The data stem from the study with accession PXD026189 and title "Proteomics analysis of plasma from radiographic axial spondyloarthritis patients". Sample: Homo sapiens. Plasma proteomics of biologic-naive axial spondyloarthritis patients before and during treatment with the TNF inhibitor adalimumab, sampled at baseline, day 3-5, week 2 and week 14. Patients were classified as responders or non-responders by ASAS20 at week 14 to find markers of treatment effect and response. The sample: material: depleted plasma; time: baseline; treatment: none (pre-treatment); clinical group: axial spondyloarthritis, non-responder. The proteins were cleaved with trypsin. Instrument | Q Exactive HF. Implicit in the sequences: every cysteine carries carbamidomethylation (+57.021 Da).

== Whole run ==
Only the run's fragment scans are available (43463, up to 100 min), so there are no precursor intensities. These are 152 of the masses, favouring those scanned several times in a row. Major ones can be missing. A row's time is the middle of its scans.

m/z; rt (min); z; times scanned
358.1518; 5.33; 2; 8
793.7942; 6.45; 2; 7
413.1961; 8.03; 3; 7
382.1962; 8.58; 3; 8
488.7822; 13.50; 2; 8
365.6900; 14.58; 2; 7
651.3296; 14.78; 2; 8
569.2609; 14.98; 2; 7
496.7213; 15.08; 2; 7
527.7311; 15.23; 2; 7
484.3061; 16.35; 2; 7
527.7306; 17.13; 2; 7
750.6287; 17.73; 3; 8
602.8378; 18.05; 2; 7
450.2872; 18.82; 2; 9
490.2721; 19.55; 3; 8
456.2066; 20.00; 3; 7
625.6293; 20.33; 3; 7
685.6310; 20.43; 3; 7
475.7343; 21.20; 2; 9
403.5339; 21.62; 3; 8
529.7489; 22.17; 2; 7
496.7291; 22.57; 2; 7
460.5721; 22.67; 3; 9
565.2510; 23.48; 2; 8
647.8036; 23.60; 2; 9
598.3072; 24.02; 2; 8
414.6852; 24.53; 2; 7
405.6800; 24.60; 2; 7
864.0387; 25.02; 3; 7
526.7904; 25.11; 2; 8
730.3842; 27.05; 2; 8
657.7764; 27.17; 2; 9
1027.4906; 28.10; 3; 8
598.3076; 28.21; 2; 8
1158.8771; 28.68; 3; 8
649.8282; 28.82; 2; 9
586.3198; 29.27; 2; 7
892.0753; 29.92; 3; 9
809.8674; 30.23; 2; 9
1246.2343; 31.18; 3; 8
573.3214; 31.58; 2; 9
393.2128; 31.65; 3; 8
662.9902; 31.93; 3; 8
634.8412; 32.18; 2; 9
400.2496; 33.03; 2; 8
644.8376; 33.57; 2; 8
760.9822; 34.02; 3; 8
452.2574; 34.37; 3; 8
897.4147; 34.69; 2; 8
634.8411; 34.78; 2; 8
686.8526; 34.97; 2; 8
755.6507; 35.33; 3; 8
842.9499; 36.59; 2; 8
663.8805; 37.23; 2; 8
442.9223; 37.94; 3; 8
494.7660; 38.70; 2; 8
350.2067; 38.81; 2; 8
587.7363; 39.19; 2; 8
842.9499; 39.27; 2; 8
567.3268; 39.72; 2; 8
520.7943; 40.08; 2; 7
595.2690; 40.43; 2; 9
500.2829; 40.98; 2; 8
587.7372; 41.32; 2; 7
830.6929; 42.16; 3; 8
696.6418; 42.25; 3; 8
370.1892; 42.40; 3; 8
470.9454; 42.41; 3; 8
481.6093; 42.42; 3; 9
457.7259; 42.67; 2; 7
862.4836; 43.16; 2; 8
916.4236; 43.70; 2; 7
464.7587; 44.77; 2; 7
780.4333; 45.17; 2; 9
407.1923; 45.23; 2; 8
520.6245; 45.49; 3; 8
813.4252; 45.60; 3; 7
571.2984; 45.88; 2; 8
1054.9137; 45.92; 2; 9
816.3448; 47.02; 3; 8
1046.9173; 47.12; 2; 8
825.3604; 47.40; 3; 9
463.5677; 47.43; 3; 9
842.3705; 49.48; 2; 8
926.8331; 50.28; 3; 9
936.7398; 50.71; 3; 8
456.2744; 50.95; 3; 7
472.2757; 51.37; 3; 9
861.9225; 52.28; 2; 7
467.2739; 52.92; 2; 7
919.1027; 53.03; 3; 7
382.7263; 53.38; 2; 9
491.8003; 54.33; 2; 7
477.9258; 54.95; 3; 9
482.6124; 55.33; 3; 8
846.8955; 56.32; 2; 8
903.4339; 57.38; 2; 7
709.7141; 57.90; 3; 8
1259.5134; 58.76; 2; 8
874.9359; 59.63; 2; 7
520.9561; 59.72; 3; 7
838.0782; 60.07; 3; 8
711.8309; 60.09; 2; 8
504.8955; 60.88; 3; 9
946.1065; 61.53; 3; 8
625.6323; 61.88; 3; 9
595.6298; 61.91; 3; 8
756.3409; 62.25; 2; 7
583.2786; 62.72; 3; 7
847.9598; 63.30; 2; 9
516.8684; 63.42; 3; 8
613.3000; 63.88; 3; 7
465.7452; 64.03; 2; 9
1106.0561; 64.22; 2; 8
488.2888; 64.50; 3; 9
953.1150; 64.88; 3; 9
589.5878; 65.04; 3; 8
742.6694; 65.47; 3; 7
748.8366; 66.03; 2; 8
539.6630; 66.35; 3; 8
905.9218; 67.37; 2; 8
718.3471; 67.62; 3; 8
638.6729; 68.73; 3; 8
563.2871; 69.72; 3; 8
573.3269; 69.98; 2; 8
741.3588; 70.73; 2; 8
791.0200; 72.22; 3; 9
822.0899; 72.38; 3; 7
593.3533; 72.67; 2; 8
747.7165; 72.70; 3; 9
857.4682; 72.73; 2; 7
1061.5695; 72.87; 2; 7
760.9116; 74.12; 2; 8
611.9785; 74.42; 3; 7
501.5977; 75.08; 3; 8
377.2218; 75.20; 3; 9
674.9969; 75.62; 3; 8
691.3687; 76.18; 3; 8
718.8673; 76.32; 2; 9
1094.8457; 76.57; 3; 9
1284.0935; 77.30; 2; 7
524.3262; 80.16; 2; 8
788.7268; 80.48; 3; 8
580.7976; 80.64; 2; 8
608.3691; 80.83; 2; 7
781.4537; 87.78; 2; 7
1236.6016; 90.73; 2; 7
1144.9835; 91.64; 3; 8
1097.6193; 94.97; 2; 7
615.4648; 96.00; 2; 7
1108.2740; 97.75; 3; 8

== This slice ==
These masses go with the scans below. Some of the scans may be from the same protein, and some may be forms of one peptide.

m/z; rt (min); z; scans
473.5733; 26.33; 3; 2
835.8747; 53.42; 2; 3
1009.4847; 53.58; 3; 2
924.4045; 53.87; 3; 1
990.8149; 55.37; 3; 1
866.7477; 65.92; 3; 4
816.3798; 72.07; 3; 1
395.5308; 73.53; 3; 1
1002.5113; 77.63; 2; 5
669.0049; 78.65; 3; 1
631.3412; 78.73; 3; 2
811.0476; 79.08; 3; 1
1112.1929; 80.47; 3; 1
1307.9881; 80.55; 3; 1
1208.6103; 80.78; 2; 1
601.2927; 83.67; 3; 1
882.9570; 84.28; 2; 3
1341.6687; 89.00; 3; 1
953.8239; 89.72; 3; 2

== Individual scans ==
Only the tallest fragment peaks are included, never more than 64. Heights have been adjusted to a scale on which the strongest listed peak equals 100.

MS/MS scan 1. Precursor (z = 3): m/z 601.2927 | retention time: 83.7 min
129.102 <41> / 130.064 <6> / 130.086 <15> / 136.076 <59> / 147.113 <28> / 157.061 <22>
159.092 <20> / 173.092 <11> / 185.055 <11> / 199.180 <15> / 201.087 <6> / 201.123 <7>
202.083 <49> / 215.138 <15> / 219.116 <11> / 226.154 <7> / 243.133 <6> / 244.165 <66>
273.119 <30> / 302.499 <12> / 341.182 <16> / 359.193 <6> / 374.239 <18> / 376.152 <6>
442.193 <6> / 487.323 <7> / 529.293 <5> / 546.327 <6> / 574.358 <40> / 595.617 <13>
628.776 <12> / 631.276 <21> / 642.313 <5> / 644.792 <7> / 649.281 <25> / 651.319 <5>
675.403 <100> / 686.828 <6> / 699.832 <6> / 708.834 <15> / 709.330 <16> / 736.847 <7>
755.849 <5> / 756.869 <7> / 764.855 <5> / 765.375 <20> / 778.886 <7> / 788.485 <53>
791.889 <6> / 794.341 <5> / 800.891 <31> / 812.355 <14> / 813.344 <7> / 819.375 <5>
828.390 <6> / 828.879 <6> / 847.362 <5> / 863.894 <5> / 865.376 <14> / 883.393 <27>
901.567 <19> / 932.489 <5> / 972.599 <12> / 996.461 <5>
Putative peptide: SNALDIIFQTDLTGQK with a calcium ion in place of two protons (+37.947 Da) (unlocalised)
ID confidence: 40%
Marked peaks: 147.11 [y1 +K], 546.33 [y5], 651.32 [y11 2+], 708.83 [y12 2+ +D], 765.38 [y13 2+ +L], 800.89 [y14 2+ +A], 202.08 [b2 +SN], 273.12 [b3 +A], 129.10 [y1-H2O], 130.09 [y1-NH3], 529.29 [y5-NH3], 642.31 [y11-H2O 2+], 699.83 [y12-H2O 2+], 756.87 [y13-NH3 2+], 791.89 [y14-H2O 2+], 185.06 [b2-NH3], 595.62 [prec-NH3 3+], 709.33 [y12 2+ M+1]

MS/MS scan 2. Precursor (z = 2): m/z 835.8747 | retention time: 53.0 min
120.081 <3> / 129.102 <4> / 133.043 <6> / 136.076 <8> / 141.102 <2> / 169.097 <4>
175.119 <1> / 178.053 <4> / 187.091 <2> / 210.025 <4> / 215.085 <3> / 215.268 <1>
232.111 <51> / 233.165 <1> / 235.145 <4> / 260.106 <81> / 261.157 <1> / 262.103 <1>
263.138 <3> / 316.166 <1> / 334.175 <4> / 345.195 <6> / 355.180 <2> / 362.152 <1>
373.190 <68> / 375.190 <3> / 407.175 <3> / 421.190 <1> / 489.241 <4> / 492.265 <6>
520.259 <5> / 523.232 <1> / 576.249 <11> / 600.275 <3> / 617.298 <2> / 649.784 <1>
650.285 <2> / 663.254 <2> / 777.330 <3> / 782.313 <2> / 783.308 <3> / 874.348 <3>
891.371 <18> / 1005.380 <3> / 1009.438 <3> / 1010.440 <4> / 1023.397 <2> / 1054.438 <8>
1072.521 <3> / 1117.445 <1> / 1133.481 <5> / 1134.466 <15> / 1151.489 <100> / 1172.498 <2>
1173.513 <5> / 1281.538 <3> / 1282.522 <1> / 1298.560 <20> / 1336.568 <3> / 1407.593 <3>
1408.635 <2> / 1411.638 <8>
Putative peptide: CVLFPYGGCQGNGNK
ID confidence: 99%
Marked peaks: 261.16 [y2 +NK], 489.24 [y5 +GNG], 617.30 [y6 +Q], 777.33 [y7 +C], 891.37 [y9 +GG], 1151.49 [y11 +PY], 576.25 [y11 2+], 1298.56 [y12 +F], 649.78 [y12 2+], 1411.64 [y13 +L], 260.11 [b2 +CV], 373.19 [b3 +L], 520.26 [b4 +F], 1054.44 [b9], 129.10 [y1-H2O], 600.28 [y6-NH3], 874.35 [y9-NH3], 1134.47 [y11-NH3], 1281.54 [y12-NH3], 355.18 [b3-H2O], 133.04 [a1], 232.11 [a2], 345.20 [a3], 492.27 [a4], 663.25 [internal PYGGCQ], 120.08 [F immonium], 136.08 [Y immonium]

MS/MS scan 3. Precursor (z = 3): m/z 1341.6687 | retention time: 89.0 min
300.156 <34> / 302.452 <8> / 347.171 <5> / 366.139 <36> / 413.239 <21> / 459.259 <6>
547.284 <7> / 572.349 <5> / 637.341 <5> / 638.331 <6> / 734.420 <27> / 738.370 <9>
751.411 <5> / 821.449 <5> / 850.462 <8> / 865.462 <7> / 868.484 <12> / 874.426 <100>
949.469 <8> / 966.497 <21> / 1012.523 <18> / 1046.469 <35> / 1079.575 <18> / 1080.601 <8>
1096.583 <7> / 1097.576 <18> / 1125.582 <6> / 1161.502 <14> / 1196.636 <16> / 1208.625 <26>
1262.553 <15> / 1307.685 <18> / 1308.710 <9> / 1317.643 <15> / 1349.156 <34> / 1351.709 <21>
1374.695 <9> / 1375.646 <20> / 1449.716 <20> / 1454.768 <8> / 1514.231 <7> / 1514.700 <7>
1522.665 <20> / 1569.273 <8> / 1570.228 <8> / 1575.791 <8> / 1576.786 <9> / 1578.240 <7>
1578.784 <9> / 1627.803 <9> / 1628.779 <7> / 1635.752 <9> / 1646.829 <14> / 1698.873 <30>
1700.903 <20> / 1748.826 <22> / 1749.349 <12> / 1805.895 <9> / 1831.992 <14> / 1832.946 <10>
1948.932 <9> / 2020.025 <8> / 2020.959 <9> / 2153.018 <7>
Putative peptide: GIEILN[Deamidated]QVQESLPELSN[Deamidated]HASILIM[Oxidation]LTDGDPTEGVTDR
ID confidence: 50%
Close rivals: GIEILNQ[Deamidated]VQESLPELSN[Deamidated]HASILIM[Oxidation]LTDGDPTEGVTDR [45%]
Marked peaks (first sequence): 547.28 [y5], 874.43 [y8 +PTE], 1046.47 [y10 +GD], 1161.50 [y11 +D], 1262.55 [y12 +T], 1375.65 [y13 +L], 1522.67 [y14 +M[Oxidation]], 1635.75 [y15 +I], 1748.83 [y16 +L], 1948.93 [y18 +SI], 2020.03 [y19 +A], 1449.72 [y27 2+], 1514.23 [y28 2+ +E], 1578.24 [y29 2+ +Q], 1627.80 [y30 2+ +V], 1749.35 [y32 2+ +N[Deamidated]Q], 1805.90 [y33 2+ +L], 300.16 [b3 +GIE], 413.24 [b4 +I], 868.48 [b8], 1125.58 [b10 +QE], 1569.27 [y29-H2O 2+], 751.41 [b7-H2O], 850.46 [b8-H2O], 1307.69 [b12-H2O]

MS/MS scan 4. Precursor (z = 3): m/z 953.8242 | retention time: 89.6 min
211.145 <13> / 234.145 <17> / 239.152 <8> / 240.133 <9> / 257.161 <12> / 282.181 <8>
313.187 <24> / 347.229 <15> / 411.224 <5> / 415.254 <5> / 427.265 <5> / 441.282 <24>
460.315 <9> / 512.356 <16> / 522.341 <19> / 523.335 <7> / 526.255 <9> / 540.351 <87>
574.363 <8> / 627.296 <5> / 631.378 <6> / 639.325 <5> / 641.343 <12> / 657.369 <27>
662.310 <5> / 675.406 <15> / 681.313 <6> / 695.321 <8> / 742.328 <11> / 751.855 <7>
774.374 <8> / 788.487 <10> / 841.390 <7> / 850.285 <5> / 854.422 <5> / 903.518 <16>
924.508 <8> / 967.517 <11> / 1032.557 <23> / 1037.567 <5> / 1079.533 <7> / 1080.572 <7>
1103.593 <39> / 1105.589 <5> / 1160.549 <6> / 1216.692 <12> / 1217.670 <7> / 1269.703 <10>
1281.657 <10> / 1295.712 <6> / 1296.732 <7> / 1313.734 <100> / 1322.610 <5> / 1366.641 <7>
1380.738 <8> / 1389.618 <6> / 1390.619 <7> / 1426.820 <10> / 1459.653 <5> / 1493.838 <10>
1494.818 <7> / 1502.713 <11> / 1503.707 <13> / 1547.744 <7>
Putative peptide: ANKILIADTQMKVSGLDEGLMYEYR at M+1
ID confidence: 25%
Marked peaks: 427.27 [b4], 540.35 [b5 +L], 1426.82 [b13], 522.34 [b5-H2O], 512.36 [a5]

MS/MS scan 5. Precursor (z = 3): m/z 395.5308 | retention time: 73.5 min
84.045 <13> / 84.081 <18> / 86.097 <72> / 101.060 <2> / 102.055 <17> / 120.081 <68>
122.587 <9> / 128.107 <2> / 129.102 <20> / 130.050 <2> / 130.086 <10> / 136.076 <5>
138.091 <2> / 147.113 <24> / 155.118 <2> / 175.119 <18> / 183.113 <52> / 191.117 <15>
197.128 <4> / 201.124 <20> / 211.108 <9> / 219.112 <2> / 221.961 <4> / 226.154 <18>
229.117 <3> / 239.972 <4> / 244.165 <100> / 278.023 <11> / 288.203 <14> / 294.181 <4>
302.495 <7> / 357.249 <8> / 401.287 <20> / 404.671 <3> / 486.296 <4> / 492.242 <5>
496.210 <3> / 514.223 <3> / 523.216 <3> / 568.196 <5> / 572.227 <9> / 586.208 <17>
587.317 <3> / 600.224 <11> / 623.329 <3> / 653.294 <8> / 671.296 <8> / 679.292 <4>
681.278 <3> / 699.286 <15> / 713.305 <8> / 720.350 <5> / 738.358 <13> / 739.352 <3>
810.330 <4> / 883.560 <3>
Putative peptide: EVAFDLEIPK with an aluminium ion in place of three protons (+23.958 Da) (unlocalised)
ID confidence: 90%
Marked peaks: 147.11 [y1 +K], 244.17 [y2 +P], 122.59 [y2 2+], 357.25 [y3 +I], 486.30 [y4 +E], 738.36 [y6 +D[Cation:Al]L], 229.12 [b2 +EV], 586.21 [b5 +AFD[Cation:Al]], 699.29 [b6 +L], 129.10 [y1-H2O], 130.09 [y1-NH3], 226.15 [y2-H2O], 720.35 [y6-H2O], 211.11 [b2-H2O], 568.20 [b5-H2O], 681.28 [b6-H2O], 810.33 [b7-H2O], 102.06 [a1], 201.12 [a2], 671.30 [a6], 191.12 [internal AF-CO], 219.11 [internal AF], 84.05 [E-H2O immonium], 84.08 [K-NH3 immonium], 86.10 [L/I immonium], 120.08 [F immonium]

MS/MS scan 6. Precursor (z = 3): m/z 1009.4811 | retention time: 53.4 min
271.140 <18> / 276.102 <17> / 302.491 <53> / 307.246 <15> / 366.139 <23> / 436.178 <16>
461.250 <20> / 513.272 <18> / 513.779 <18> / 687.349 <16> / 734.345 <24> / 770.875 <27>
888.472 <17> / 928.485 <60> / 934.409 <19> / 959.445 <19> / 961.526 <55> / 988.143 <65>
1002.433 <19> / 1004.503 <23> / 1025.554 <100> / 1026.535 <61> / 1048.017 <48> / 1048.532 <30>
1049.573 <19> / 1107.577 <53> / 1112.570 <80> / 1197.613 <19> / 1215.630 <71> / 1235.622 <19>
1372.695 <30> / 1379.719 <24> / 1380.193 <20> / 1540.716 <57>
Putative peptide: GM[Oxidation]ADQDGLKPTIDKPSEDSPPLEM[Oxidation]LGPR
ID confidence: 40%
Marked peaks: 928.49 [y8], 1025.55 [y9 +P], 513.27 [y9 2+], 1112.57 [y10 +S], 1540.72 [y14], 770.88 [y14 2+], 1048.02 [y19 2+], 276.10 [b3 +GM[Oxidation]A], 988.14 [prec-CH4SO 3+]

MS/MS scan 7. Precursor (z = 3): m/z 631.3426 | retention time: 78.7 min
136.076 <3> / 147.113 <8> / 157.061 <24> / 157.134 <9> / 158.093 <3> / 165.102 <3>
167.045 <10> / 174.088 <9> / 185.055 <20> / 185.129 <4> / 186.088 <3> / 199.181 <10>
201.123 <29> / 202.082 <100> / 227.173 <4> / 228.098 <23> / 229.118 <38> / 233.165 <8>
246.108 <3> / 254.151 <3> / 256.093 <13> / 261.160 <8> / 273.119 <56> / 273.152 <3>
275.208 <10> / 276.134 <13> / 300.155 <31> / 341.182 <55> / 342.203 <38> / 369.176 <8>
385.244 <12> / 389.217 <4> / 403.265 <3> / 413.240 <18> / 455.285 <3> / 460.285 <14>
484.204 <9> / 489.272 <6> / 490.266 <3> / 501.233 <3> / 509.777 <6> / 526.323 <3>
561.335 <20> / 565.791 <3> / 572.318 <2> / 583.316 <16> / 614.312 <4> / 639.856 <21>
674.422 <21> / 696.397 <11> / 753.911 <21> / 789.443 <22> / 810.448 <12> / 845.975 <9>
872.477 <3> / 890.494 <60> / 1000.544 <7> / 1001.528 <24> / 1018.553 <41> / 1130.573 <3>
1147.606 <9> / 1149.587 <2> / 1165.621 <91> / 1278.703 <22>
Putative peptide: SNALDIIFQTDLTGQKK
ID confidence: 99%
Marked peaks: 147.11 [y1 +K], 275.21 [y2 +K], 403.27 [y3 +Q], 460.29 [y4 +G], 561.34 [y5 +T], 674.42 [y6 +L], 789.44 [y7 +D], 890.49 [y8 +T], 1018.55 [y9 +Q], 509.78 [y9 2+], 1165.62 [y10 +F], 583.32 [y10 2+], 1278.70 [y11 +I], 639.86 [y11 2+], 696.40 [y12 2+ +I], 753.91 [y13 2+ +D], 810.45 [y14 2+ +L], 845.98 [y15 2+ +A], 202.08 [b2 +SN], 273.12 [b3 +A], 501.23 [b5 +LD], 614.31 [b6 +I], 872.48 [y8-H2O], 1000.54 [y9-H2O], 1001.53 [y9-NH3], 1147.61 [y10-H2O], 185.06 [b2-NH3], 256.09 [b3-NH3], 369.18 [b4-NH3], 484.20 [b5-NH3], 174.09 [a2], 157.13 [internal AL-CO], 158.09 [internal NA-CO], 185.13 [internal AL], 186.09 [internal NA], 199.18 [internal II-CO], 201.12 [internal LD-CO], 227.17 [internal II], 229.12 [internal LD], 233.17 [internal IF-CO], 261.16 [internal IF], 276.13 [internal FQ], 300.16 [internal ALD], 342.20 [internal LDI], 389.22 [internal IFQ], 413.24 [internal ALDI], 455.29 [internal LDII], 489.27 [internal DIIF], 490.27 [internal IFQT]

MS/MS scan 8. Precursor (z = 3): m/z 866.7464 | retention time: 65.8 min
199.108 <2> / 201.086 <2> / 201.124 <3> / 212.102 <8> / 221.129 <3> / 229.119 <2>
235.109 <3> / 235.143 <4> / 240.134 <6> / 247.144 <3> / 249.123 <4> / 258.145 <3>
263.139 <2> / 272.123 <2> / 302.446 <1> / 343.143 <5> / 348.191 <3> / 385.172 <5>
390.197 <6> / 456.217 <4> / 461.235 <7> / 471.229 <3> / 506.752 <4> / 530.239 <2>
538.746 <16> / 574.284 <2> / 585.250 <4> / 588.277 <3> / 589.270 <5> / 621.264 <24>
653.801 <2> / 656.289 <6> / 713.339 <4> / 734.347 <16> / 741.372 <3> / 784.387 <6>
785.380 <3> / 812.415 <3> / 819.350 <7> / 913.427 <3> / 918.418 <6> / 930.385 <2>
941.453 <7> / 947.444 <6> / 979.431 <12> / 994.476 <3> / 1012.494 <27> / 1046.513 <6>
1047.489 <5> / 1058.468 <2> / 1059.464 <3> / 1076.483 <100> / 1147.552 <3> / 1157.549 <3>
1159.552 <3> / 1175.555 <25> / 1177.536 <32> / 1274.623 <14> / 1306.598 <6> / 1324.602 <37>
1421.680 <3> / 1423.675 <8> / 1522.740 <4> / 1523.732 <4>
Putative peptide: VEKPTADAEAYVFTPNMICAGGEK
ID confidence: 99%
Marked peaks: 390.20 [y4], 461.24 [y5 +A], 621.26 [y6 +C], 734.35 [y7 +I], 979.43 [y9 +NM], 1076.48 [y10 +P], 538.75 [y10 2+], 1177.54 [y11 +T], 589.27 [y11 2+], 1324.60 [y12 +F], 1423.68 [y13 +V], 229.12 [b2 +VE], 741.37 [b7], 812.42 [b8 +A], 941.45 [b9 +E], 471.23 [b9 2+], 1012.49 [b10 +A], 506.75 [b10 2+], 1175.56 [b11 +Y], 588.28 [b11 2+], 1274.62 [b12 +V], 1421.68 [b13 +F], 1522.74 [b14 +T], 258.15 [y2-H2O], 1058.47 [y10-H2O], 1059.46 [y10-NH3], 530.24 [y10-NH3 2+], 1306.60 [y12-H2O], 653.80 [y12-H2O 2+], 994.48 [b10-H2O], 1157.55 [b11-H2O], 201.12 [a2], 1147.55 [a11], 199.11 [internal PT], 201.09 [internal AE], 212.10 [internal PN], 221.13 [internal FT-CO], 235.11 [internal AY], 235.14 [internal YV-CO], 247.14 [internal VF], 249.12 [internal FT], 263.14 [internal YV], 272.12 [internal AEA], 343.14 [internal PNM], 348.19 [internal VFT], 385.17 [internal PTAD], 585.25 [internal PTADAE], 1523.73 [b14 M+1]

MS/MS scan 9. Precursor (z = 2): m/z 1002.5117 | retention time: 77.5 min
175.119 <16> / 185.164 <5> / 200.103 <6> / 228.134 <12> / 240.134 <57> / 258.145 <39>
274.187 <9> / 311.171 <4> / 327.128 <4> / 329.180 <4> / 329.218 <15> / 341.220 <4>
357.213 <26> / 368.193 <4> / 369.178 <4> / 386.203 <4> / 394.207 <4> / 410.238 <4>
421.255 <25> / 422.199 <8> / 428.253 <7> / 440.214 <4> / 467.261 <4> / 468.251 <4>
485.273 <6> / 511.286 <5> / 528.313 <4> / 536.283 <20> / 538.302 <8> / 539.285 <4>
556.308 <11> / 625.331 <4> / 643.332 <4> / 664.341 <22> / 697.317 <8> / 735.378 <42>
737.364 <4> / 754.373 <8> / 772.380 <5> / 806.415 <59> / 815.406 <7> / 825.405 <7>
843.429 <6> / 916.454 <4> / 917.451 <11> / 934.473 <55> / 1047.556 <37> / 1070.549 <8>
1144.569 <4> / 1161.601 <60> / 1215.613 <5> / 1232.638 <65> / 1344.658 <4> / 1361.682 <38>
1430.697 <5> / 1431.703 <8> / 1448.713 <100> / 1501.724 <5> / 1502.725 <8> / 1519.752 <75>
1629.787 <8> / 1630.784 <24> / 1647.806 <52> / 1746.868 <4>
Putative peptide: GSLVQASEANLQAAQDFVR
ID confidence: 99%
Marked peaks: 175.12 [y1 +R], 274.19 [y2 +V], 421.26 [y3 +F], 536.28 [y4 +D], 664.34 [y5 +Q], 735.38 [y6 +A], 806.42 [y7 +A], 934.47 [y8 +Q], 1047.56 [y9 +L], 1161.60 [y10 +N], 1232.64 [y11 +A], 1361.68 [y12 +E], 1448.71 [y13 +S], 1519.75 [y14 +A], 1647.81 [y15 +Q], 1746.87 [y16 +V], 258.15 [b3 +GSL], 357.21 [b4 +V], 485.27 [b5 +Q], 556.31 [b6 +A], 772.38 [b8 +SE], 1070.55 [b11 +ANL], 916.45 [y8-H2O], 917.45 [y8-NH3], 1144.57 [y10-NH3], 1215.61 [y11-NH3], 1344.66 [y12-NH3], 1430.70 [y13-H2O], 1502.73 [y14-NH3], 1629.79 [y15-H2O], 1630.78 [y15-NH3], 815.41 [y15-H2O 2+], 240.13 [b3-H2O], 467.26 [b5-H2O], 538.30 [b6-H2O], 539.29 [b6-NH3], 625.33 [b7-H2O], 754.37 [b8-H2O], 825.41 [b9-H2O], 329.22 [a4], 528.31 [a6], 200.10 [internal QA], 228.13 [internal VQ], 341.22 [internal LVQ], 386.20 [internal VQAS], 428.25 [internal SLVQ], 1431.70 [y13-H2O M+1]

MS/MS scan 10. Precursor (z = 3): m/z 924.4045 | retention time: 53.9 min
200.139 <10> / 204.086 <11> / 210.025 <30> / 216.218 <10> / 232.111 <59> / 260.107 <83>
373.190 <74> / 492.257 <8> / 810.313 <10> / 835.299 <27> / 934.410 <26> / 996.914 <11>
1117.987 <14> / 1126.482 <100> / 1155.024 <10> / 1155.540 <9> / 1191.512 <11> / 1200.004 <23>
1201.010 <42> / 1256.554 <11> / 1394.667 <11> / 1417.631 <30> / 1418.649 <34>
Putative peptide: CVLFPYGGCQGN[Deamidated]GNKFYSEKECR
ID confidence: 45%
Close rivals: CVLFPYGGCQGNGN[Deamidated]KFYSEKECR [10%]; CVLFPYGGCQ[Deamidated]GNGNKFYSEKECR [5%]
Marked peaks (first sequence): 1417.63 [y11], 1126.48 [y19 2+], 1200.00 [y20 2+ +F], 1256.55 [y21 2+ +L], 260.11 [b2 +CV], 373.19 [b3 +L], 1117.99 [y19-NH3 2+], 1191.51 [y20-NH3 2+], 232.11 [a2]

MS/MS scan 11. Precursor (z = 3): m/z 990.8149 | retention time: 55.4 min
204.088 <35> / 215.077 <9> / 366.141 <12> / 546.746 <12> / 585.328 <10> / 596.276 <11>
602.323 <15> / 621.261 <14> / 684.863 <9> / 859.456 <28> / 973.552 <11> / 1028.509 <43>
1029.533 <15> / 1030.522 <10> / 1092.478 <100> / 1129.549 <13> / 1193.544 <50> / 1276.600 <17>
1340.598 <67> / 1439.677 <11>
Putative peptide: EVKVEKPTADAEAYVFTPNM[Oxidation]ICAGGEK
ID confidence: 90%
Marked peaks: 621.26 [y6], 1092.48 [y10], 546.75 [y10 2+], 1193.54 [y11 +T], 1340.60 [y12 +F], 1439.68 [y13 +V], 585.33 [b5], 684.86 [b13 2+], 1276.60 [y12-CH4SO]

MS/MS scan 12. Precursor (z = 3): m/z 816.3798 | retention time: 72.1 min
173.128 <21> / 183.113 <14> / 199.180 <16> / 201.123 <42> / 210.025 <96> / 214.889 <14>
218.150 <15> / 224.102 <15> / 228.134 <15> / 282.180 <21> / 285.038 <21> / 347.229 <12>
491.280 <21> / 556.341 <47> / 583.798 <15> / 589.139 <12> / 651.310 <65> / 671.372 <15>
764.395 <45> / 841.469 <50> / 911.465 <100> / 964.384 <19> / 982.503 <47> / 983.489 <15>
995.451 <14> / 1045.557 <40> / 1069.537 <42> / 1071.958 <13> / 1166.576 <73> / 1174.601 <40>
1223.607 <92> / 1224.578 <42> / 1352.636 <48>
Putative peptide: VTVSCSGGM[Oxidation]SLEGPSAFLCGSSLK
ID confidence: 90%
Marked peaks: 347.23 [y3 +SLK], 491.28 [y5 +GS], 651.31 [y6 +C], 764.40 [y7 +L], 911.47 [y8 +F], 982.50 [y9 +A], 1069.54 [y10 +S], 1166.58 [y11 +P], 583.80 [y11 2+], 1223.61 [y12 +G], 1352.64 [y13 +E], 201.12 [b2 +VT], 183.11 [b2-H2O], 282.18 [b3-H2O], 964.38 [b10-H2O], 173.13 [a2]

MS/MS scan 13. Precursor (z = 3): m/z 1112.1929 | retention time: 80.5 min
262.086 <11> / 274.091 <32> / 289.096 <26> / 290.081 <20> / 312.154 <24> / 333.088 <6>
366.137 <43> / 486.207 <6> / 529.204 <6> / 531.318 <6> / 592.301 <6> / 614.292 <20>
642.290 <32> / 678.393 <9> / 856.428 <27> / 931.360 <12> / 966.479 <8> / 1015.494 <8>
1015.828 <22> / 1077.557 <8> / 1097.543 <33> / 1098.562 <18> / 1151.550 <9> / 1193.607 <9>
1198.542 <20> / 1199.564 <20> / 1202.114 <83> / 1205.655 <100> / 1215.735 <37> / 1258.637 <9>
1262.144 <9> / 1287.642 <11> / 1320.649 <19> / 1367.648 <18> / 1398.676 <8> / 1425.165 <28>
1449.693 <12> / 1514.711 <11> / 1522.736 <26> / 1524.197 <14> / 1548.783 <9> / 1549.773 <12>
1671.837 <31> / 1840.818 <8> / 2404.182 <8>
Putative peptide: CQ[Deamidated]PVDCGIPESIENGKVEDPESTLFGSVIR at M+1
ID confidence: 55%
Close rivals: CQPVDCGIPESIEN[Deamidated]GKVEDPESTLFGSVIR at M+1 [20%]; CQ[Deamidated]PVDCGIPESIEN[Deamidated]GKVEDPESTLFGSVIR [10%]
Marked peaks (first sequence): 531.32 [y5], 678.39 [y6 +F], 1205.66 [y11], 1548.78 [y14 +VED], 1202.11 [y22 2+], 1258.64 [y23 2+ +I], 1522.74 [y28 2+], 1015.49 [y28 3+], 290.08 [b2 +CQ[Deamidated]], 486.21 [b4 +PV], 931.36 [b8], 1193.61 [y22-NH3 2+], 1514.71 [b28-H2O 2+], 262.09 [a2], 312.15 [internal PVD], 333.09 [internal DCG], 529.20 [internal PVDCG], 642.29 [internal PVDCGI], 1015.83 [y28 3+ M+1]

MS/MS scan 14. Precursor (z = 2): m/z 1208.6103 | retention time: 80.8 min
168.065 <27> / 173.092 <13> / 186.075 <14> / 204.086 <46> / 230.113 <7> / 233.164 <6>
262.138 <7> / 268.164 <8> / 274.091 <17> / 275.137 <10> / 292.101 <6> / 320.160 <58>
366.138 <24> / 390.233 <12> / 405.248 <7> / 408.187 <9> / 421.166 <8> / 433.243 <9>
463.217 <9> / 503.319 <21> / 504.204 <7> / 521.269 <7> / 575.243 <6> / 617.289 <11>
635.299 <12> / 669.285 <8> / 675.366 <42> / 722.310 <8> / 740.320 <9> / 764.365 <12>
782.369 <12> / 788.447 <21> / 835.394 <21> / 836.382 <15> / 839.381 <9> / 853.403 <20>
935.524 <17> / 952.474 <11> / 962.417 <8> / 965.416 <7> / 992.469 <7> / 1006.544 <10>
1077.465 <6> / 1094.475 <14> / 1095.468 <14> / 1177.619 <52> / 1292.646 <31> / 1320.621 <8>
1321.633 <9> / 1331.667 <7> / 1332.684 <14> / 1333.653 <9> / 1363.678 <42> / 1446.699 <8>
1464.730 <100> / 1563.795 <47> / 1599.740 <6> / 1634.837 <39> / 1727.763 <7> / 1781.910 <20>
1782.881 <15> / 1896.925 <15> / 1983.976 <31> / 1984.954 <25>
Putative peptide: TAFISDFAVTADGNAFIGDIKDK
ID confidence: 99%
Marked peaks: 262.14 [y2 +DK], 390.23 [y3 +K], 503.32 [y4 +I], 675.37 [y6 +GD], 788.45 [y7 +I], 935.52 [y8 +F], 1006.54 [y9 +A], 1177.62 [y11 +GN], 1292.65 [y12 +D], 1363.68 [y13 +A], 1464.73 [y14 +T], 1563.80 [y15 +V], 1634.84 [y16 +A], 1781.91 [y17 +F], 1896.93 [y18 +D], 1983.98 [y19 +S], 173.09 [b2 +TA], 320.16 [b3 +F], 433.24 [b4 +I], 635.30 [b6 +SD], 782.37 [b7 +F], 853.40 [b8 +A], 952.47 [b9 +V], 1446.70 [y14-H2O], 617.29 [b6-H2O], 764.37 [b7-H2O], 835.39 [b8-H2O], 405.25 [a4], 463.22 [internal FISD]

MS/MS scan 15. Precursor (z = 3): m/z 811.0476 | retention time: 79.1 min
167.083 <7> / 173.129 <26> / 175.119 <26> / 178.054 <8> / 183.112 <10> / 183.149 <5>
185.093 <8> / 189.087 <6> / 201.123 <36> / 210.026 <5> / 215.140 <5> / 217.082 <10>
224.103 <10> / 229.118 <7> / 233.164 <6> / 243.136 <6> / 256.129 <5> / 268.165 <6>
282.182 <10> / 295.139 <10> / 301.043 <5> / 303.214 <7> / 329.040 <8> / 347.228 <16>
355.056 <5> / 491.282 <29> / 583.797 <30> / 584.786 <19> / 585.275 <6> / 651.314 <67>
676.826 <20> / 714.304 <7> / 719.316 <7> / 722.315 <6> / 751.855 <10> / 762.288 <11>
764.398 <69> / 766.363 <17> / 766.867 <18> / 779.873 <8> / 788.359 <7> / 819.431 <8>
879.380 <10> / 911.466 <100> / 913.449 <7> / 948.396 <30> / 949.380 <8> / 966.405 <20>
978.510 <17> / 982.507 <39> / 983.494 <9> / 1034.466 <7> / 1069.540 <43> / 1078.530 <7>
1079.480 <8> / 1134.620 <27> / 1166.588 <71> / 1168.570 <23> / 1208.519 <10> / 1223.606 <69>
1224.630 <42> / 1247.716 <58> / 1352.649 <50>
Compared with scan 12, this peptide measures about 16.00 Da lighter. Shared peaks include scan 12's y7, y8, y9, y10, y11, y11 2+, y12 and y13.
Putative peptide: VTVSCSGGMSLEGPSAFLCGSSLK
ID confidence: 99%
Marked peaks: 347.23 [y3 +SLK], 491.28 [y5 +GS], 651.31 [y6 +C], 764.40 [y7 +L], 911.47 [y8 +F], 982.51 [y9 +A], 1069.54 [y10 +S], 1166.59 [y11 +P], 583.80 [y11 2+], 1223.61 [y12 +G], 1352.65 [y13 +E], 676.83 [y13 2+], 201.12 [b2 +VT], 879.38 [b9], 966.41 [b10 +S], 1079.48 [b11 +L], 1208.52 [b12 +E], 183.11 [b2-H2O], 282.18 [b3-H2O], 948.40 [b10-H2O], 173.13 [a2], 167.08 [internal PS-H2O], 185.09 [internal PS], 215.14 [internal LE-CO], 243.14 [internal LE], 256.13 [internal PSA]

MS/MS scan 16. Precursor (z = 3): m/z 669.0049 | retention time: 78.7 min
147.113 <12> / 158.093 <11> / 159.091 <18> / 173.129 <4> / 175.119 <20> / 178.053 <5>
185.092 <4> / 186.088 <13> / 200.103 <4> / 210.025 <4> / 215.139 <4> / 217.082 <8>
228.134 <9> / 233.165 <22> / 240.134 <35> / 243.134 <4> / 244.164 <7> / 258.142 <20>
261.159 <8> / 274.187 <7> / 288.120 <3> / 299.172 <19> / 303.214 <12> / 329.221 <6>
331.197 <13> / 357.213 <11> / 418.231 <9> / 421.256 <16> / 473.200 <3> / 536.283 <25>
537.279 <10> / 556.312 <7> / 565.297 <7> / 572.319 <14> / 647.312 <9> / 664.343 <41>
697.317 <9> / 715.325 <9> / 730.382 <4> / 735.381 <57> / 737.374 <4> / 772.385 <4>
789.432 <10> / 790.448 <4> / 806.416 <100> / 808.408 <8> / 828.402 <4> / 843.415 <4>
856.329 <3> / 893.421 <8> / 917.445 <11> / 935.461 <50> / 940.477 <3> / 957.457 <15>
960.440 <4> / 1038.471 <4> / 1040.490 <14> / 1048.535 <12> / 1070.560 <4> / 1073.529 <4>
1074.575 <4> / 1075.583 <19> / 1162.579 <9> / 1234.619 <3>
Against scan 9, this peptide measures about 0.98 Da heavier. Recurring here: that scan's b11, y1, y2, y3, y4, y5, y6 and y7. Moved by the same mass: that scan's y8 to 935.46, y9 to 1048.54, y10 to 1162.58.
Putative peptide: GSLVQASEANLQ[Deamidated]AAQDFVR
ID confidence: 99%
Marked peaks: 175.12 [y1 +R], 274.19 [y2 +V], 421.26 [y3 +F], 536.28 [y4 +D], 664.34 [y5 +Q], 735.38 [y6 +A], 806.42 [y7 +A], 935.46 [y8 +Q[Deamidated]], 1048.54 [y9 +L], 1162.58 [y10 +N], 258.14 [b3 +GSL], 357.21 [b4 +V], 556.31 [b6 +QA], 772.39 [b8 +SE], 843.42 [b9 +A], 957.46 [b10 +N], 1070.56 [b11 +L], 158.09 [y1-NH3], 647.31 [y5-NH3], 917.45 [y8-H2O], 240.13 [b3-H2O], 329.22 [a4], 186.09 [internal AN], 200.10 [internal QA], 215.14 [internal LQ[Deamidated]-CO], 217.08 [internal SE], 228.13 [internal VQ], 243.13 [internal LQ[Deamidated]], 288.12 [internal ASE], 299.17 [internal VQA]

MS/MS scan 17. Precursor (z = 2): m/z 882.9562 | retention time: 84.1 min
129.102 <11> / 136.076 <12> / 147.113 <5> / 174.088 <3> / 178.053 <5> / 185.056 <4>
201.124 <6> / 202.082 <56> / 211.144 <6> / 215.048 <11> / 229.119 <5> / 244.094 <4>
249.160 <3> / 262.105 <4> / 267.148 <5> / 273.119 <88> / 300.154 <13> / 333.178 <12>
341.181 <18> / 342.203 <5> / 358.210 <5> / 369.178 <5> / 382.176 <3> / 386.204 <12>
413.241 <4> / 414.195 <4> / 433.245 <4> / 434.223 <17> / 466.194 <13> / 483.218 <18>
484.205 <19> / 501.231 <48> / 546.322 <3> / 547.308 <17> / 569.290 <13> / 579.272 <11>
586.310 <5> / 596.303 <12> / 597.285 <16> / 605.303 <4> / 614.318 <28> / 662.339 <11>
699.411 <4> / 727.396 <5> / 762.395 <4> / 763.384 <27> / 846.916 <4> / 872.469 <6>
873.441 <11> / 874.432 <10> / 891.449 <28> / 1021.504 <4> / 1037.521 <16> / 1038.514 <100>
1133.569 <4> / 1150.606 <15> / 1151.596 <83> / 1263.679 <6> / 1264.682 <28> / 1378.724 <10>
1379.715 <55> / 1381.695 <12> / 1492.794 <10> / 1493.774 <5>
Relative to scan 7, this peptide measures about 127.11 Da lighter. Recurring here: that scan's b2, b3, b5, b6 and y1. Moved by the same mass: that scan's y4 to 333.18 (y3 here), y5 to 434.22 (y4 here), y6 to 547.31 (y5 here), y7 to 662.34 (y6 here), y8 to 763.38 (y7 here).
Putative peptide: SNALDIIFQTDLTGQ[Deamidated]K
ID confidence: 98%
Marked peaks: 147.11 [y1 +K], 333.18 [y3 +GQ[Deamidated]], 434.22 [y4 +T], 547.31 [y5 +L], 662.34 [y6 +D], 763.38 [y7 +T], 891.45 [y8 +Q], 1038.51 [y9 +F], 1151.60 [y10 +I], 1264.68 [y11 +I], 1379.72 [y12 +D], 1492.79 [y13 +L], 202.08 [b2 +SN], 273.12 [b3 +A], 386.20 [b4 +L], 501.23 [b5 +D], 614.32 [b6 +I], 727.40 [b7 +I], 129.10 [y1-H2O], 873.44 [y8-H2O], 185.06 [b2-NH3], 369.18 [b4-NH3], 483.22 [b5-H2O], 484.21 [b5-NH3], 596.30 [b6-H2O], 597.29 [b6-NH3], 174.09 [a2], 358.21 [a4], 201.12 [internal LD-CO], 229.12 [internal LD], 300.15 [internal ALD], 342.20 [internal LDI], 413.24 [internal ALDI]

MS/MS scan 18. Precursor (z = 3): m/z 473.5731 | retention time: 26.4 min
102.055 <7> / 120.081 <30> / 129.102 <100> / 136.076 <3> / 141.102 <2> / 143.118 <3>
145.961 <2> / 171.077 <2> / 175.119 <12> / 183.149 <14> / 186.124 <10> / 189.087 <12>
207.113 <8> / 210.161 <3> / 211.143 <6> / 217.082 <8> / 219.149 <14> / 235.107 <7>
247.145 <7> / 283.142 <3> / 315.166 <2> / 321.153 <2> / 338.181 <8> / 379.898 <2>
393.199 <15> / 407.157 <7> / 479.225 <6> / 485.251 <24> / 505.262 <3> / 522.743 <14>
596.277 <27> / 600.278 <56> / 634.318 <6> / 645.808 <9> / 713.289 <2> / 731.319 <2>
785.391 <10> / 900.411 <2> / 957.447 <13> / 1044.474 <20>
Putative peptide: KVFSGDGKDFYR
ID confidence: 99%
Marked peaks: 175.12 [y1 +R], 338.18 [y2 +Y], 485.25 [y3 +F], 600.28 [y4 +D], 785.39 [y6 +GK], 393.20 [y6 2+], 900.41 [y7 +D], 957.45 [y8 +G], 479.23 [y8 2+], 1044.47 [y9 +S], 522.74 [y9 2+], 596.28 [y10 2+ +F], 645.81 [y11 2+ +V], 634.32 [b6], 321.15 [y2-NH3], 210.16 [b2-H2O], 211.14 [b2-NH3], 186.12 [internal GK], 207.11 [internal FS-CO], 219.15 [internal VF-CO], 235.11 [internal FS], 247.15 [internal VF], 407.16 [internal FSGD], 120.08 [F immonium], 136.08 [Y immonium]

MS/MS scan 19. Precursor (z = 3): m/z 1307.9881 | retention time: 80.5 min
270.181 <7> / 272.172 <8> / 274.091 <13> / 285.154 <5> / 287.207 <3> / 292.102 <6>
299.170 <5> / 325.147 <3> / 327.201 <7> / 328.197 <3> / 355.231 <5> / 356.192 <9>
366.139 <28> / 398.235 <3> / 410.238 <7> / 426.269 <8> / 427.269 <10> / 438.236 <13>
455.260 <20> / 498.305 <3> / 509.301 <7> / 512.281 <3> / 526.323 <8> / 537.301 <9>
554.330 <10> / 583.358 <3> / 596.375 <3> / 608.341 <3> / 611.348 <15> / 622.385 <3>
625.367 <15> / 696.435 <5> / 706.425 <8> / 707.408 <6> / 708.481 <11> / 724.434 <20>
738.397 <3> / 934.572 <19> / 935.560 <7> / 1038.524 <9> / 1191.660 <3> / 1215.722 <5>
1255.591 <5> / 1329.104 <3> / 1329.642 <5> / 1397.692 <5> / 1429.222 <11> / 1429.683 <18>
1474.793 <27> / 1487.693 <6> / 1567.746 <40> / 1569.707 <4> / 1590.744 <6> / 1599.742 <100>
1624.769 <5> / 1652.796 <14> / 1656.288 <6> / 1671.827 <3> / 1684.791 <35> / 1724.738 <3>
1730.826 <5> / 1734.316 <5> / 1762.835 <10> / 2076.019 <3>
Putative peptide: VVAQGVGIPEDSIFTM[Oxidation]ADRGECVPGEQEPEPILIPR
ID confidence: 90%
Marked peaks: 272.17 [y2 +PR], 708.48 [y6], 934.57 [y8 +PE], 1191.66 [y10 +QE], 1474.79 [y13 +PGE], 2076.02 [y18], 1038.52 [y18 2+], 1255.59 [y22 2+], 1429.22 [y25 2+ +SIF], 1599.74 [y28 2+ +PED], 1684.79 [y30 2+ +GI], 1734.32 [y31 2+ +V], 1762.84 [y32 2+ +G], 270.18 [b3 +VVA], 398.24 [b4 +Q], 455.26 [b5 +G], 554.33 [b6 +V], 611.35 [b7 +G], 724.43 [b8 +I], 1656.29 [b31 2+], 1567.75 [y28-CH4SO 2+], 1590.74 [y28-H2O 2+], 1652.80 [y30-CH4SO 2+], 438.24 [b5-NH3], 537.30 [b6-NH3], 706.43 [b8-H2O], 707.41 [b8-NH3], 583.36 [a7], 696.44 [a8], 285.15 [internal QGV], 299.17 [internal VAQ], 327.20 [internal GVGI], 356.19 [internal VAQG]

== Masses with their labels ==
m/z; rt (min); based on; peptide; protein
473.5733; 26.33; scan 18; KVFSGDGKDFYR; C7
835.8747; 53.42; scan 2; CVLFPYGGCQGNGNK; AMBP
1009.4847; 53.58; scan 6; GM[Oxidation]ADQDGLKPTIDKPSEDSPPLEM[Oxidation]LGPR (only a guess); ITIH1, if the peptide is right
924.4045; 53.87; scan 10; CVLFPYGGCQGN[Deamidated]GNKFYSEKECR (only a guess); AMBP, if the peptide is right
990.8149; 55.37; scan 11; EVKVEKPTADAEAYVFTPNM[Oxidation]ICAGGEK; C1S
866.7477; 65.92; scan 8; VEKPTADAEAYVFTPNMICAGGEK; C1S
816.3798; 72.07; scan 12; VTVSCSGGM[Oxidation]SLEGPSAFLCGSSLK; C7
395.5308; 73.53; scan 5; EVAFDLEIPK and an aluminium ion in place of three protons (+23.958 Da), position not fixed by the fragments; ITIH1
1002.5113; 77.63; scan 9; GSLVQASEANLQAAQDFVR; ITIH1
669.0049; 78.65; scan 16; GSLVQASEANLQ[Deamidated]AAQDFVR; ITIH1
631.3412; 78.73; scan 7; SNALDIIFQTDLTGQKK; C1S
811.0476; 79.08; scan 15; VTVSCSGGMSLEGPSAFLCGSSLK; C7
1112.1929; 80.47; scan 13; CQ[Deamidated]PVDCGIPESIENGKVEDPESTLFGSVIR at M+1 (uncertain); C1S
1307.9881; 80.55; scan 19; VVAQGVGIPEDSIFTM[Oxidation]ADRGECVPGEQEPEPILIPR; AMBP
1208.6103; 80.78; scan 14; TAFISDFAVTADGNAFIGDIKDK; ITIH1
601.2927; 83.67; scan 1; SNALDIIFQTDLTGQK and a calcium ion in place of two protons (+37.947 Da), position not fixed by the fragments (only a guess); C1S, if the peptide is right
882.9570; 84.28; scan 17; SNALDIIFQTDLTGQ[Deamidated]K; C1S
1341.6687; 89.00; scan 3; GIEILN[Deamidated]QVQESLPELSN[Deamidated]HASILIM[Oxidation]LTDGDPTEGVTDR (site uncertain); ITIH1
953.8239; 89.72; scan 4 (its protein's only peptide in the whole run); ANKILIADTQMKVSGLDEGLMYEYR at M+1 (only a guess); TTN, if the peptide is right (rests on one peptide)

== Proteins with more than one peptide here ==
- Scans 2 and 19: 2 peptides of Protein AMBP (AMBP, P02760). These scans cover residues 167-202 and 312-326 of its 352 residues. Scan 10 may belong here too.
- Scans 3, 5, 9, 14 and 16: 4 peptides of Inter-alpha-trypsin inhibitor heavy chain H1 (ITIH1, P19827). These scans cover residues 84-116, 342-360 and 377-413 of its 911 residues. Scan 6 may belong here too.
- Scans 7, 8, 11, 13 and 17: 5 peptides of Complement C1s subcomponent (C1S, P09871). These scans cover residues 265-281, 354-383 and 597-623 of its 688 residues. Scan 1 may belong here too.
- Scans 12, 15 and 18: 2 peptides of Complement component C7 (C7, P10643). These scans cover residues 167-178 and 655-678 of its 843 residues.